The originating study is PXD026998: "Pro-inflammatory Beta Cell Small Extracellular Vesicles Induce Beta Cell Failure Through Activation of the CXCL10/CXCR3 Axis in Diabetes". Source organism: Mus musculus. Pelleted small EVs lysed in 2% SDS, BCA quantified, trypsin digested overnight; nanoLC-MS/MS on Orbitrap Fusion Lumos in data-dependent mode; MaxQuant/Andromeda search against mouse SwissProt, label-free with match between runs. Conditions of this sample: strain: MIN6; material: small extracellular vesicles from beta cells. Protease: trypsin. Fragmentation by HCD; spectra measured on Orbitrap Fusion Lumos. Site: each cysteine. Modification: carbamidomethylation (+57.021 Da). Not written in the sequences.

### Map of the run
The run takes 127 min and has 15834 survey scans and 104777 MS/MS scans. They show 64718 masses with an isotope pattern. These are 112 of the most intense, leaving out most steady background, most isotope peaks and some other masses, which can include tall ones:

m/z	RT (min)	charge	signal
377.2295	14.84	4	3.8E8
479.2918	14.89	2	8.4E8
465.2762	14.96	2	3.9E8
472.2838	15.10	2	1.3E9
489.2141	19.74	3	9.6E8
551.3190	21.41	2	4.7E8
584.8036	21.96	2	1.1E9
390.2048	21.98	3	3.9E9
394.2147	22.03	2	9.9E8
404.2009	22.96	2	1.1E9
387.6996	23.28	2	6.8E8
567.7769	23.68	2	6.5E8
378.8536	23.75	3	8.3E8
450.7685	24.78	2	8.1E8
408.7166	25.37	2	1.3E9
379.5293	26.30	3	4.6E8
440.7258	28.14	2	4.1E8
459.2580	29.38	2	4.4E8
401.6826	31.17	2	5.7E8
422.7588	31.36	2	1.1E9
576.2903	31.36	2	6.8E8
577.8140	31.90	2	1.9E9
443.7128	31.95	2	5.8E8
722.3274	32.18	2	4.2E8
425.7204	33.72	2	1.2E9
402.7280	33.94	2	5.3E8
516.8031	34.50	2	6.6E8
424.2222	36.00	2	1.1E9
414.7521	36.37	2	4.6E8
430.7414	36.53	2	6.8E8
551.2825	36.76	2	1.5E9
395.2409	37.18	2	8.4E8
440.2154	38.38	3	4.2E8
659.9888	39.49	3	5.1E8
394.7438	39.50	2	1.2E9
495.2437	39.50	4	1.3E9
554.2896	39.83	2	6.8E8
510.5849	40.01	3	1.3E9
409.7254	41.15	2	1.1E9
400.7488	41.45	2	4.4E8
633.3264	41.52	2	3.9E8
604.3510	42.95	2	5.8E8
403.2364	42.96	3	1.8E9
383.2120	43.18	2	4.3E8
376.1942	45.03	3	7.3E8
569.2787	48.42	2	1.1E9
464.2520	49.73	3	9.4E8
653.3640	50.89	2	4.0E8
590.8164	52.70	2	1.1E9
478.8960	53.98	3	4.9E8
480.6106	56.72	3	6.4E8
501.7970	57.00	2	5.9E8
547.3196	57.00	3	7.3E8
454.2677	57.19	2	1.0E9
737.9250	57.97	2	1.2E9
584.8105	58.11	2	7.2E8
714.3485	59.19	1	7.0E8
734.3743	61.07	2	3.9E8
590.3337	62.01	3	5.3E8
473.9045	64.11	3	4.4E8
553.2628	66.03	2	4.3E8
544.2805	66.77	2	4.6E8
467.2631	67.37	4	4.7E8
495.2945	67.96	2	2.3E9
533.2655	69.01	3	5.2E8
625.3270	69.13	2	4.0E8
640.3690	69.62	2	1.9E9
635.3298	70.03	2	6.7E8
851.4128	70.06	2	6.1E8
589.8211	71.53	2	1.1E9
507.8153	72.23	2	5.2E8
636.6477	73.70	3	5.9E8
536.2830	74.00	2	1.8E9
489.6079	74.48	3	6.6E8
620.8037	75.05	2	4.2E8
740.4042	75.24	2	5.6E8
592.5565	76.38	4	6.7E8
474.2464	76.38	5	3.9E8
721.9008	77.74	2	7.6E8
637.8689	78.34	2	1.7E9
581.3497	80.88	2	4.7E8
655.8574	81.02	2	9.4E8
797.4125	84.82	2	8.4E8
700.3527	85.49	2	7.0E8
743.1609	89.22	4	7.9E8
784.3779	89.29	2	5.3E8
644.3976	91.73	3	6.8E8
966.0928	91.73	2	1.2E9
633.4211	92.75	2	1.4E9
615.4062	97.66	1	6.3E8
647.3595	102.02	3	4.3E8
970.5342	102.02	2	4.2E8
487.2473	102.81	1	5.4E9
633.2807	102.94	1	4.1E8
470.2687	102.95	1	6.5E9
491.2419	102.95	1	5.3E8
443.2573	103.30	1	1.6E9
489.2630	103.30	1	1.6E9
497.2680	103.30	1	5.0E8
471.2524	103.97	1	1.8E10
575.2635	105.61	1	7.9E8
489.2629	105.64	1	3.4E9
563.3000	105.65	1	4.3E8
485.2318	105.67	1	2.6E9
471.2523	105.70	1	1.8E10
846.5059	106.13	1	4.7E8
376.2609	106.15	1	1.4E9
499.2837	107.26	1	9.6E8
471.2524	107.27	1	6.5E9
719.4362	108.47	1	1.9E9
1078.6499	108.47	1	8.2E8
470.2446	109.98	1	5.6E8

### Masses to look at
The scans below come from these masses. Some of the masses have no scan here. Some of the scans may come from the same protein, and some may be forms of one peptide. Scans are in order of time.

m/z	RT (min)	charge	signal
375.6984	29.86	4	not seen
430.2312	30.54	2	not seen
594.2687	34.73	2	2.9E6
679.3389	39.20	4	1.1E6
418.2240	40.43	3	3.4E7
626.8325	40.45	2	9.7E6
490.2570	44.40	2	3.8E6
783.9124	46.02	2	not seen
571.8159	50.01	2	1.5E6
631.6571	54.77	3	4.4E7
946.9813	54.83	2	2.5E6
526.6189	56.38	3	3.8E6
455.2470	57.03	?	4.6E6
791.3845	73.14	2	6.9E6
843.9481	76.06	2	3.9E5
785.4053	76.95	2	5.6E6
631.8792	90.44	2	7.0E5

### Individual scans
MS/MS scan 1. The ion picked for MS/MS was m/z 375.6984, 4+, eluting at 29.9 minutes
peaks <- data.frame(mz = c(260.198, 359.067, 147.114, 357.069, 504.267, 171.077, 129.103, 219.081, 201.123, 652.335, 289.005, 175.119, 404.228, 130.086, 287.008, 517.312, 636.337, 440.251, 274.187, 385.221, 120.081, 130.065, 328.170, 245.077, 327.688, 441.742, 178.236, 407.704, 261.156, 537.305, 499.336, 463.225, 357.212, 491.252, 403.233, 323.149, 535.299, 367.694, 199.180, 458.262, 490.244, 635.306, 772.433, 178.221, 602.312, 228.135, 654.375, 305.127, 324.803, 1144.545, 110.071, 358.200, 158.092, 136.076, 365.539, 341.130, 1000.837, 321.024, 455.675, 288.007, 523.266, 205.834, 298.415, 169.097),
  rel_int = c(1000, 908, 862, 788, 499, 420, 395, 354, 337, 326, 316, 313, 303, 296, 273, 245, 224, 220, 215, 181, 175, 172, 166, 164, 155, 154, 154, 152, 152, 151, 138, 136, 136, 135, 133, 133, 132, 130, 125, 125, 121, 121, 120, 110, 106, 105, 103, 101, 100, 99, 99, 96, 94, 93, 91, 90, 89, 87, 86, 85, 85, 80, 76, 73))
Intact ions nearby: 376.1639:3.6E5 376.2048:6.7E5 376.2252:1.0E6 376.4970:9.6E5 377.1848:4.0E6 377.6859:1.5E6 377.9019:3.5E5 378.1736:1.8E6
Peak annotations: 175.119 y1, 404.228 y4, 517.312 y5, 654.375 y6, 327.688 y6²⁺, 407.704 y7²⁺, 357.212 b3, 458.262 b4, 158.092 y1-NH3, 463.225 y8-H2O²⁺, 440.251 b4-H2O, 110.071 Imm-H
Peptide: KEVTVECHIAGTR
Posterior probability: 0.99

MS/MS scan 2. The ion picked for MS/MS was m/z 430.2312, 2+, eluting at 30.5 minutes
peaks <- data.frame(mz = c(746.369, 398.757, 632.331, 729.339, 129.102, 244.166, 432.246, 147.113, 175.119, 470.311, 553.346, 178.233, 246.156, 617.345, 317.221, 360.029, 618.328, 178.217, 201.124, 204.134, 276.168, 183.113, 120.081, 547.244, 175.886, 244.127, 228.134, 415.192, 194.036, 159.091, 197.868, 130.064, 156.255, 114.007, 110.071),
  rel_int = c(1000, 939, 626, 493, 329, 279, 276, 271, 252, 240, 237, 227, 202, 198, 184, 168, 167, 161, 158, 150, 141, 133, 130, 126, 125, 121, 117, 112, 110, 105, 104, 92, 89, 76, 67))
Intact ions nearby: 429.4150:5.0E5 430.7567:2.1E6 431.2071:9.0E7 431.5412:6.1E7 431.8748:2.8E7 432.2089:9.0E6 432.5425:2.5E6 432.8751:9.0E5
Peak annotations: 147.113 y1, 317.221 y3, 432.246 y4, 632.331 y6, 746.369 y7, 228.134 b2, 129.102 y1-H2O, 729.339 y7-NH3
Peptide: INAEDGLK
Posterior probability: 0.95

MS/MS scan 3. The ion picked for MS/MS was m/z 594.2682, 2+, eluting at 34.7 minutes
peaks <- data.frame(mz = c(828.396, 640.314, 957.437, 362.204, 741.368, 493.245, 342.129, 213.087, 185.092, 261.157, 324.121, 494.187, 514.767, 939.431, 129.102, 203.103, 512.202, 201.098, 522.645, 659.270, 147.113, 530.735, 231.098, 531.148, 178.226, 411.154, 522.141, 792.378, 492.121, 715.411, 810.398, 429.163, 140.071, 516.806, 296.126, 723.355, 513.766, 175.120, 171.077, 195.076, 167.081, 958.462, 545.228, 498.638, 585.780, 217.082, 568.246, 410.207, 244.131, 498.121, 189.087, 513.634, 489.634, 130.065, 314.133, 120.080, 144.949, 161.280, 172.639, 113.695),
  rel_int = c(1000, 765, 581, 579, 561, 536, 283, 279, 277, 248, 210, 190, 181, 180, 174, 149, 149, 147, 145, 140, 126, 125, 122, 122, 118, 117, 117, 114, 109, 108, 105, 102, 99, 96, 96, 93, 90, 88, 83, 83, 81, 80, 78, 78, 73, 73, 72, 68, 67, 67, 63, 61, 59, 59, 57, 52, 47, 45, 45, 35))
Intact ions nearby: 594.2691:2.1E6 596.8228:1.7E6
Peak annotations: 147.113 y1, 261.157 y2, 362.204 y3, 493.245 y4, 640.314 y5, 741.368 y6, 828.396 y7, 957.437 y8, 231.098 b2, 129.102 y1-H2O, 244.131 y2-NH3, 723.355 y6-H2O, 939.431 y8-H2O, 213.087 b2-H2O, 342.129 b3-H2O, 429.163 b4-H2O, 203.103 a2, 171.077 internal ST-H2O, 189.087 internal ST, 217.082 internal ES, 120.080 Imm-F
Peptide: ETESTFMTNK
Posterior probability: 0.99

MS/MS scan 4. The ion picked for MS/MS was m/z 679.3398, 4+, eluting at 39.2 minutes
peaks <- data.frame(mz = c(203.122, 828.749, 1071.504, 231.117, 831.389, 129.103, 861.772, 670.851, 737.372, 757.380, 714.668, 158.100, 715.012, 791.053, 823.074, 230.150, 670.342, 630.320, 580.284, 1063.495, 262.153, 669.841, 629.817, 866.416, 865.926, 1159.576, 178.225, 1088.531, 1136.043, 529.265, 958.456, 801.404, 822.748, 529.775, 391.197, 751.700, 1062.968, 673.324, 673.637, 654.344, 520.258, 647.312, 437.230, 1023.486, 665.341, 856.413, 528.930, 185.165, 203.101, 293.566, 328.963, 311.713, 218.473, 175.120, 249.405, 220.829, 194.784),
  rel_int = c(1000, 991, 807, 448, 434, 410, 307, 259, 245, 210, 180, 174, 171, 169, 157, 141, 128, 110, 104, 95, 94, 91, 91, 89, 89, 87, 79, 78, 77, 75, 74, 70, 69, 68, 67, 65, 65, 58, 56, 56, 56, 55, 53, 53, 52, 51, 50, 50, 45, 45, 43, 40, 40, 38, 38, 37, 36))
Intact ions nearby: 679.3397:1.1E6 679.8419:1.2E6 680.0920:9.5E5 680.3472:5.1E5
Peak annotations: 175.120 y1, 262.153 y2, 391.197 y3, 831.389 y7, 1088.531 y9, 1159.576 y10, 580.284 y10²⁺, 629.817 y11²⁺, 737.372 y13²⁺, 801.404 y14²⁺, 865.926 y15²⁺, 958.456 y17²⁺, 1071.504 y19²⁺, 714.668 y19³⁺, 757.380 y20³⁺, 791.053 y21³⁺, 828.749 y22³⁺, 861.772 y23³⁺, 231.117 b2, 203.122 a2, 230.150 internal TK, 630.320 y11²⁺ iso1
Peptide: MVITKPEGQEQSQVAEKPVEDESR
Posterior probability: 0.99

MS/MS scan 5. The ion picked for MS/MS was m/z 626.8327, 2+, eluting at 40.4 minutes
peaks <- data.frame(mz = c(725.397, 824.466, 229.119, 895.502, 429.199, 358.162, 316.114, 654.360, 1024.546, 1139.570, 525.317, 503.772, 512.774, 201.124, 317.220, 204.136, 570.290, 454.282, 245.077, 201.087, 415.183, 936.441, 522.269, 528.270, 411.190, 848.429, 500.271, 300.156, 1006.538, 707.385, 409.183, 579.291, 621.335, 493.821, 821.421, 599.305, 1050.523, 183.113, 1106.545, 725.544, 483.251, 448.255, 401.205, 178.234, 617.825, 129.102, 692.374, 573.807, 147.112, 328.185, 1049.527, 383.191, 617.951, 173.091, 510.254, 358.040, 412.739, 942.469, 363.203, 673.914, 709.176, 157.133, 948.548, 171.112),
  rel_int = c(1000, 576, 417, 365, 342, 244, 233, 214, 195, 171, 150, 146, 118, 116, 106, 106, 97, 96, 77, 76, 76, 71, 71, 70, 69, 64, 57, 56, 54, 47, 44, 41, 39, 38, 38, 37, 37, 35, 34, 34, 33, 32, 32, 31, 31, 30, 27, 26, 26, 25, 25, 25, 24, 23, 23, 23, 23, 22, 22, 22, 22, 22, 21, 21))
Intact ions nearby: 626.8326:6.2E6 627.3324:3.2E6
Peak annotations: 147.112 y1, 204.136 y2, 317.220 y3, 454.282 y4, 525.317 y5, 654.360 y6, 725.397 y7, 363.203 y7²⁺, 824.466 y8, 412.739 y8²⁺, 895.502 y9, 448.255 y9²⁺, 1024.546 y10, 512.774 y10²⁺, 1139.570 y11, 570.290 y11²⁺, 229.119 b2, 358.162 b3, 429.199 b4, 528.270 b5, 599.305 b6, 936.441 b9, 1049.527 b10, 1106.545 b11, 129.102 y1-H2O, 707.385 y7-H2O, 1006.538 y10-H2O, 503.772 y10-H2O²⁺, 411.190 b4-H2O, 510.254 b5-H2O, 201.124 a2, 401.205 a4, 500.271 a5, 617.825 precursor-H2O²⁺, 171.112 internal AV, 173.091 internal EA-CO, 201.087 internal EA, 245.077 internal DE, 300.156 internal EAV, 316.114 internal DEA, 409.183 internal AEAH, 415.183 internal DEAV
Peptide: LDEAVAEAHLGK
Posterior probability: 0.99

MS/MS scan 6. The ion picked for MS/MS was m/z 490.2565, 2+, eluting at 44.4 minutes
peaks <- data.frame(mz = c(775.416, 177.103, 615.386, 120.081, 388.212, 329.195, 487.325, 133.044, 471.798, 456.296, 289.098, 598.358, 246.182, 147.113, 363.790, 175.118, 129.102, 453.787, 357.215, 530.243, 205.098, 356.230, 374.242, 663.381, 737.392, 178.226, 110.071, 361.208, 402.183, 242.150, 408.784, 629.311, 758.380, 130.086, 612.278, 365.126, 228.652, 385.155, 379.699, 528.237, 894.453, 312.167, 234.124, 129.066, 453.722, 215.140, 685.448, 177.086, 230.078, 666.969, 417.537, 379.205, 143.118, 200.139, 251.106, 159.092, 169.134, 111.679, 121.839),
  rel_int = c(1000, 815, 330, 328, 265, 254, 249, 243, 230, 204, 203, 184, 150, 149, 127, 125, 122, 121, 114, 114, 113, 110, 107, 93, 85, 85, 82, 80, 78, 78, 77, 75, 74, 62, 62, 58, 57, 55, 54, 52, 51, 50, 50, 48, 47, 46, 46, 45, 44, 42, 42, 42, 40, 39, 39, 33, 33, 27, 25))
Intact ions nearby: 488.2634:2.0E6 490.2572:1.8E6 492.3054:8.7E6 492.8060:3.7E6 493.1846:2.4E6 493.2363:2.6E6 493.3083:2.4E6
Peak annotations: 147.113 y1, 246.182 y2, 374.242 y3, 487.325 y4, 615.386 y5, 775.416 y6, 388.212 y6²⁺, 205.098 b2, 365.126 b3, 129.102 y1-H2O, 130.086 y1-NH3, 356.230 y3-H2O, 357.215 y3-NH3, 598.358 y5-NH3, 758.380 y6-NH3, 379.699 y6-NH3²⁺, 177.103 a2, 242.150 internal QI, 289.098 internal CQ, 402.183 internal CQI, 530.243 internal CQIQ, 120.081 Imm-F, 133.044 Imm-C(cam)
Peptide: GFCQIQVK
Posterior probability: 0.99

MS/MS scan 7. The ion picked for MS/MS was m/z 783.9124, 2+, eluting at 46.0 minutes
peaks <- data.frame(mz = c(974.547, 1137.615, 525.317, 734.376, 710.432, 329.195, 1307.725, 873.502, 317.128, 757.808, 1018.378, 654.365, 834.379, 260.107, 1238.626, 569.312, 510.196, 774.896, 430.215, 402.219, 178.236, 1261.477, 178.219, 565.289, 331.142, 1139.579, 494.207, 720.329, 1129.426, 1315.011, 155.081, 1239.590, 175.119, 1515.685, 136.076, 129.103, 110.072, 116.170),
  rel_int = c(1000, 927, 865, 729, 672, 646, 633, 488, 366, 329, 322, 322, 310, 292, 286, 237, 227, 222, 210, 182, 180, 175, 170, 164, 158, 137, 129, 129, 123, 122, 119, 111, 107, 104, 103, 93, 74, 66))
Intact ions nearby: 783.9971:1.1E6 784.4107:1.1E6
Peak annotations: 175.119 y1, 329.195 y3, 525.317 y5, 710.432 y7, 873.502 y8, 974.547 y9, 1137.615 y10, 569.312 y10²⁺, 1307.725 y12, 654.365 y12²⁺, 734.376 y13²⁺, 260.107 b2, 317.128 b3, 430.215 b4, 1238.626 b11, 402.219 a4, 774.896 precursor-H2O²⁺, 155.081 internal PG, 331.142 internal CGL, 494.207 internal CGLY, 136.076 Imm-Y
Peptide: VCGLYTYGKPVPGR
Posterior probability: 0.99

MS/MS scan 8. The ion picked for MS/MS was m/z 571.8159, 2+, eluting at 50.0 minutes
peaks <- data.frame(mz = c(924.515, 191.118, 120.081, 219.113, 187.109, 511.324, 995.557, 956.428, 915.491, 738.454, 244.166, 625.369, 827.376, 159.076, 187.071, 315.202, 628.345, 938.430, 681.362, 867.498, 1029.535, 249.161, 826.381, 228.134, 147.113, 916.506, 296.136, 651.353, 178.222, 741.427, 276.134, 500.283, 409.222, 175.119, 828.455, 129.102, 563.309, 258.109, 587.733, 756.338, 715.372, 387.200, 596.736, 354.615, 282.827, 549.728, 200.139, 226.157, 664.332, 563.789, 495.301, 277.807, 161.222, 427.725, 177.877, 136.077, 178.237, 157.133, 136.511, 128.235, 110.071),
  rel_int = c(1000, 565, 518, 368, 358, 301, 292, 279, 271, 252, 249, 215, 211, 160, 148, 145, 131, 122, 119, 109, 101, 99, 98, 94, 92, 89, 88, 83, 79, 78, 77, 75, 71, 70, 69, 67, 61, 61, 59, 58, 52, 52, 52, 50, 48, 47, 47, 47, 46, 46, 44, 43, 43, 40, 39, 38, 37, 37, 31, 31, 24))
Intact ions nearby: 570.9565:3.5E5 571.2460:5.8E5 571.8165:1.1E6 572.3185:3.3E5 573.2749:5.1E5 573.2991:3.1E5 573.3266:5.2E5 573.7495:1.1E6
Peak annotations: 175.119 y1, 387.200 y3, 500.283 y4, 628.345 y5, 741.427 y6, 828.455 y7, 915.491 y8, 1029.535 y9, 228.134 b2, 200.139 a2
Peptide: INSSLQLPDR
Posterior probability: 0.90

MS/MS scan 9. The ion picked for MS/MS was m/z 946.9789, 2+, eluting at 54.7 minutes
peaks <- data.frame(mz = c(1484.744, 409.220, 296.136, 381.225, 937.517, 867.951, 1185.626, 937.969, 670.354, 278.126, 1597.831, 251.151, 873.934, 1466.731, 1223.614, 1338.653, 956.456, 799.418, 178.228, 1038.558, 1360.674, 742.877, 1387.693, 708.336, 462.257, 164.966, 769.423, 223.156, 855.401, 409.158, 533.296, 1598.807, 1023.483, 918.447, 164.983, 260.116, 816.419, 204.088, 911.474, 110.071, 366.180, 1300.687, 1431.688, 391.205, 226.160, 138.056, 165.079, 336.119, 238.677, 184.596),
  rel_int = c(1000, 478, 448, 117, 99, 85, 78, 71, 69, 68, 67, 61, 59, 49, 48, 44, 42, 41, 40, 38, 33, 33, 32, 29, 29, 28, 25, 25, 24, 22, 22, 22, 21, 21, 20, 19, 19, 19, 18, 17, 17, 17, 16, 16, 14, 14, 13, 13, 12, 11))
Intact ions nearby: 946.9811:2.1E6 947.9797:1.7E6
Peak annotations: 462.257 y4, 533.296 y5, 670.354 y6, 769.423 y7, 937.517 y9, 1038.558 y10, 1185.626 y11, 1387.693 y13, 1484.744 y14, 742.877 y14²⁺, 1597.831 y15, 799.418 y15²⁺, 867.951 y16²⁺, 911.474 y17²⁺, 296.136 b3, 409.220 b4, 708.336 b7, 855.401 b8, 956.456 b9, 1223.614 b12, 1360.674 b13, 816.419 b16²⁺, 873.934 b17²⁺, 1466.731 y14-H2O, 278.126 b3-H2O, 391.205 b4-H2O, 381.225 a4, 937.969 precursor-H2O²⁺, 223.156 internal HL-CO, 251.151 internal HL, 110.071 Imm-H
Peptide: ASHLPSDFTPAVHASLDK
Posterior probability: 0.99

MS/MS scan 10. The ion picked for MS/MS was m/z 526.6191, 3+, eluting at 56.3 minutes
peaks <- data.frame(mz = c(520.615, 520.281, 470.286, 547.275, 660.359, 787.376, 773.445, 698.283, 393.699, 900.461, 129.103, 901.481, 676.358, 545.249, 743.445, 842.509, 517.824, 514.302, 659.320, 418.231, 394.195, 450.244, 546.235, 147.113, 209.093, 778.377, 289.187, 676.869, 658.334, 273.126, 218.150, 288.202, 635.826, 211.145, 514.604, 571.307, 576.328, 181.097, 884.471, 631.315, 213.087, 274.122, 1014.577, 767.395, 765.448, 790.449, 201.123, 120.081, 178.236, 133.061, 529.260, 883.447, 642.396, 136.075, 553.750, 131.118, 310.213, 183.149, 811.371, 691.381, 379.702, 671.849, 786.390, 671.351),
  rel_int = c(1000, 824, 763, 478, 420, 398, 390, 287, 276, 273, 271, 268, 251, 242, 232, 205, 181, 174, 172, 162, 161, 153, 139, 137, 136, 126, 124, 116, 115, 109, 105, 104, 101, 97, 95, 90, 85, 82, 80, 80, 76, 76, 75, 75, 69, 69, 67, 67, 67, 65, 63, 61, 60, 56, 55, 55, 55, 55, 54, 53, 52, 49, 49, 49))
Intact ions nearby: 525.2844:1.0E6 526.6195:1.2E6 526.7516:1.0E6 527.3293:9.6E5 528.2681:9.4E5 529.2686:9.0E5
Peak annotations: 147.113 y1, 218.150 y2, 289.187 y3, 418.231 y4, 547.275 y5, 660.359 y6, 773.445 y7, 1014.577 y9, 576.328 y10²⁺, 676.358 y12²⁺, 129.103 y1-H2O, 201.123 y2-NH3, 529.260 y5-H2O, 884.471 y8-NH3, 209.093 b2-NH3, 545.249 b5-H2O, 546.235 b5-NH3, 273.126 b5-H2O²⁺, 658.334 b6-H2O, 659.320 b6-NH3, 786.390 b7-H2O, 787.376 b7-NH3, 393.699 b7-H2O²⁺, 394.195 b7-NH3²⁺, 900.461 b8-NH3, 450.244 b8-H2O²⁺, 571.307 b10-H2O²⁺, 635.826 b11-H2O²⁺, 671.351 b12-H2O²⁺, 520.281 precursor-H2O³⁺, 520.615 precursor-NH3³⁺, 671.849 b12-H2O²⁺ iso1
Peptide: QPAEHLQLLEEAAK isolated at M+1
Posterior probability: 0.90

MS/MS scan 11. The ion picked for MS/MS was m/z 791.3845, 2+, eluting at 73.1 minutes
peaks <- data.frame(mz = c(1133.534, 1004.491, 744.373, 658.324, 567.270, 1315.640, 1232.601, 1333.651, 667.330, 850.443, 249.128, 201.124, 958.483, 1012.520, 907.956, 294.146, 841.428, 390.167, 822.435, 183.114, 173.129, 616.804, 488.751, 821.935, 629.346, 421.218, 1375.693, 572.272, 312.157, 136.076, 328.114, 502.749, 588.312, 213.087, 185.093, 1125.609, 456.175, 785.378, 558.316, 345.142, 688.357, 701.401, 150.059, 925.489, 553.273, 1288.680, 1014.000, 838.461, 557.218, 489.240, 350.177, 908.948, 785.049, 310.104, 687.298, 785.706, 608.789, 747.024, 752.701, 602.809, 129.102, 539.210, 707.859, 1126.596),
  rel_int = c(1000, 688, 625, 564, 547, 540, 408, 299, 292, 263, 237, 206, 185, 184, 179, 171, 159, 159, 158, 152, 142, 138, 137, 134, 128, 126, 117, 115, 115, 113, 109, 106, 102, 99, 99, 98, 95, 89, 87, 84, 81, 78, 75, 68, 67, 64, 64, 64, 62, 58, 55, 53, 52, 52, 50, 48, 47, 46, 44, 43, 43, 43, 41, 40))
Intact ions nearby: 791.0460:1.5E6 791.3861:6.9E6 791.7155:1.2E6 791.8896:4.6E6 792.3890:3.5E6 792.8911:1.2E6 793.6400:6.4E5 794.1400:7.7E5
Peak annotations: 150.059 y1, 249.128 y2, 350.177 y3, 629.346 b6, 744.373 b7, 841.428 b8, 421.218 b8²⁺, 1004.491 b9, 502.749 b9²⁺, 1133.534 b10, 567.270 b10²⁺, 1232.601 b11, 616.804 b11²⁺, 1333.651 b12, 667.330 b12²⁺, 1315.640 b12-H2O, 658.324 b12-H2O²⁺, 707.859 b13-H2O²⁺, 173.129 internal VT-CO, 183.114 internal VT-H2O, 185.093 internal DP-CO, 201.124 internal VT, 213.087 internal DP, 390.167 internal PYE, 489.240 internal PYEV, 136.076 Imm-Y
Peptide: KGICVADPYEVTVM
Posterior probability: 0.90

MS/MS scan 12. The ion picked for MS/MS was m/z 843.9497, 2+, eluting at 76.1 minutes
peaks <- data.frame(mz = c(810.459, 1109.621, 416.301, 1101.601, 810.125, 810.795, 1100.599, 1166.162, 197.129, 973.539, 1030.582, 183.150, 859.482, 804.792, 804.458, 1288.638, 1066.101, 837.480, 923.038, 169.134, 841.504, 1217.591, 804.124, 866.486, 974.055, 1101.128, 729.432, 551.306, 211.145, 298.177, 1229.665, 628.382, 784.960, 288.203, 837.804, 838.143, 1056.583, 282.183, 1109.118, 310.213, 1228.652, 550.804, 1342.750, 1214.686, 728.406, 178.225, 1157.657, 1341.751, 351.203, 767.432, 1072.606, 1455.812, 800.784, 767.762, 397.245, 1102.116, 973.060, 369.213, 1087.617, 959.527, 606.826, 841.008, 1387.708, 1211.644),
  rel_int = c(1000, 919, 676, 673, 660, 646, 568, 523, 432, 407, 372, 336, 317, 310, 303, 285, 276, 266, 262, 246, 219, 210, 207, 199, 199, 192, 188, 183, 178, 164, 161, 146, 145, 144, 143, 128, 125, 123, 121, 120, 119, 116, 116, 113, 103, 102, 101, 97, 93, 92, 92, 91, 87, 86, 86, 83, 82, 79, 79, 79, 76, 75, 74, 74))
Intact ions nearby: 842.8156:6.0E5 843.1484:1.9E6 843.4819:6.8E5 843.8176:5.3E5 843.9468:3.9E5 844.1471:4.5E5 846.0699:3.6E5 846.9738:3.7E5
Peak annotations: 288.203 y2, 859.482 y8, 973.539 y9, 1217.591 y11, 1288.638 y12, 1387.708 y13, 282.183 b3-H2O
Peptide: VSLVADENPFAQGALR
Posterior probability: 0.80
Not ruled out: none of these, probability 0.20

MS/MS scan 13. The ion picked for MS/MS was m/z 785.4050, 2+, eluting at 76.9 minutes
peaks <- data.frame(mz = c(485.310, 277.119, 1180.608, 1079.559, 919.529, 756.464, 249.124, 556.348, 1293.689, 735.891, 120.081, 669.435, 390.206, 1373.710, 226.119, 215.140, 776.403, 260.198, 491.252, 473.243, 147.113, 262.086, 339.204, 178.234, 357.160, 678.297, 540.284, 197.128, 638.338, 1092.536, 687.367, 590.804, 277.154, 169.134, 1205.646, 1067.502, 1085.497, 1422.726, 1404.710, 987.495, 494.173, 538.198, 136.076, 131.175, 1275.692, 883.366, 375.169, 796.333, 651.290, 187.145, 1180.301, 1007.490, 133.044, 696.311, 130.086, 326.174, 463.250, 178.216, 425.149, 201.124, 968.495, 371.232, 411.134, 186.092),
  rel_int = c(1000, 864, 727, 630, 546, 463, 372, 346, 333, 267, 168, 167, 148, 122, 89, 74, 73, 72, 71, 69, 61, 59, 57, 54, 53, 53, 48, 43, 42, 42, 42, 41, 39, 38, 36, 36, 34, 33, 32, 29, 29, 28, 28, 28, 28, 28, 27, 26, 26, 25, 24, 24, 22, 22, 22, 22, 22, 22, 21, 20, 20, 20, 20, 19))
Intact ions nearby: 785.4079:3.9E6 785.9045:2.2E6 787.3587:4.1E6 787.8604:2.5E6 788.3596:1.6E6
Peak annotations: 147.113 y1, 260.198 y2, 485.310 y4, 556.348 y5, 669.435 y6, 756.464 y7, 919.529 y8, 1079.559 y9, 540.284 y9²⁺, 1180.608 y10, 590.804 y10²⁺, 1293.689 y11, 1422.726 y12, 277.119 b2, 390.206 b3, 491.252 b4, 651.290 b5, 1085.497 b9, 130.086 y1-NH3, 371.232 y3-NH3, 1275.692 y11-H2O, 638.338 y11-H2O²⁺, 1404.710 y12-H2O, 473.243 b4-H2O, 796.333 b6-H2O, 883.366 b7-H2O, 1067.502 b9-H2O, 249.124 a2, 776.403 precursor-H2O²⁺, 187.145 internal LT-CO, 197.128 internal LT-H2O, 201.124 internal SL, 215.140 internal LT, 226.119 internal PQ, 262.086 internal TC, 339.204 internal PQI, 357.160 internal LTC-H2O, 375.169 internal LTC, 411.134 internal CYS, 425.149 internal TCY, 120.081 Imm-F, 133.044 Imm-C(cam), 136.076 Imm-Y
Peptide: FELTCYSLAPQIK
Posterior probability: 0.99

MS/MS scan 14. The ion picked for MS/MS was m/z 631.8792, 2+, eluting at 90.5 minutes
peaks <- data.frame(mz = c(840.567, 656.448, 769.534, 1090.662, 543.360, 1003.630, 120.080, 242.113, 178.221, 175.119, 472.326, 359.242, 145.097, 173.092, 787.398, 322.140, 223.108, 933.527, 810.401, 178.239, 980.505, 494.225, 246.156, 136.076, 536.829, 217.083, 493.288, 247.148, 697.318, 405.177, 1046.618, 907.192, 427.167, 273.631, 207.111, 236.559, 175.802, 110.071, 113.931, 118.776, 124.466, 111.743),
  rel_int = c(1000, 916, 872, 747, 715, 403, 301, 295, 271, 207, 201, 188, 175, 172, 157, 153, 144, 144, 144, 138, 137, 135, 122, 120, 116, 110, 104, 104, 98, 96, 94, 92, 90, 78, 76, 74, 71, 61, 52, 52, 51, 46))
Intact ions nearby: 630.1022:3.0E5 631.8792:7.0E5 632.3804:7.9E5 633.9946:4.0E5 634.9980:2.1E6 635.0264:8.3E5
Peak annotations: 175.119 y1, 246.156 y2, 359.242 y3, 472.326 y4, 543.360 y5, 656.448 y6, 769.534 y7, 840.567 y8, 1003.630 y9, 1090.662 y10, 173.092 b2, 494.225 b5, 536.829 y10-H2O²⁺, 242.113 b3-H2O, 405.177 b4-H2O, 145.097 a2, 322.140 internal SYA, 136.076 Imm-Y
Peptide: ATSYALLALLAR
Posterior probability: 0.99

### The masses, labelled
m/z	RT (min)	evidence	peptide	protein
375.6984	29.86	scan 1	KEVTVECHIAGTR	Atp1b3
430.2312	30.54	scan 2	INAEDGLK	Cdk11b
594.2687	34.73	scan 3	ETESTFMTNK	-
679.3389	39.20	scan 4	MVITKPEGQEQSQVAEKPVEDESR	-
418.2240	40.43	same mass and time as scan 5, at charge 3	LDEAVAEAHLGK	Ahcy
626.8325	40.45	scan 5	LDEAVAEAHLGK	Ahcy
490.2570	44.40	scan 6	GFCQIQVK	-
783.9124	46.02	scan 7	VCGLYTYGKPVPGR	-
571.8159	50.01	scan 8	INSSLQLPDR	-
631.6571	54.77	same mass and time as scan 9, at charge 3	ASHLPSDFTPAVHASLDK	-
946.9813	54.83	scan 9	ASHLPSDFTPAVHASLDK	-
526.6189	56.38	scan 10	QPAEHLQLLEEAAK isolated at M+1	Mcm5
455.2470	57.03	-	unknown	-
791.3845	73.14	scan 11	KGICVADPYEVTVM	-
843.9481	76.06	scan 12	VSLVADENPFAQGALR (uncertain)	-
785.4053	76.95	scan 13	FELTCYSLAPQIK	Ass1
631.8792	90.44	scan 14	ATSYALLALLAR	-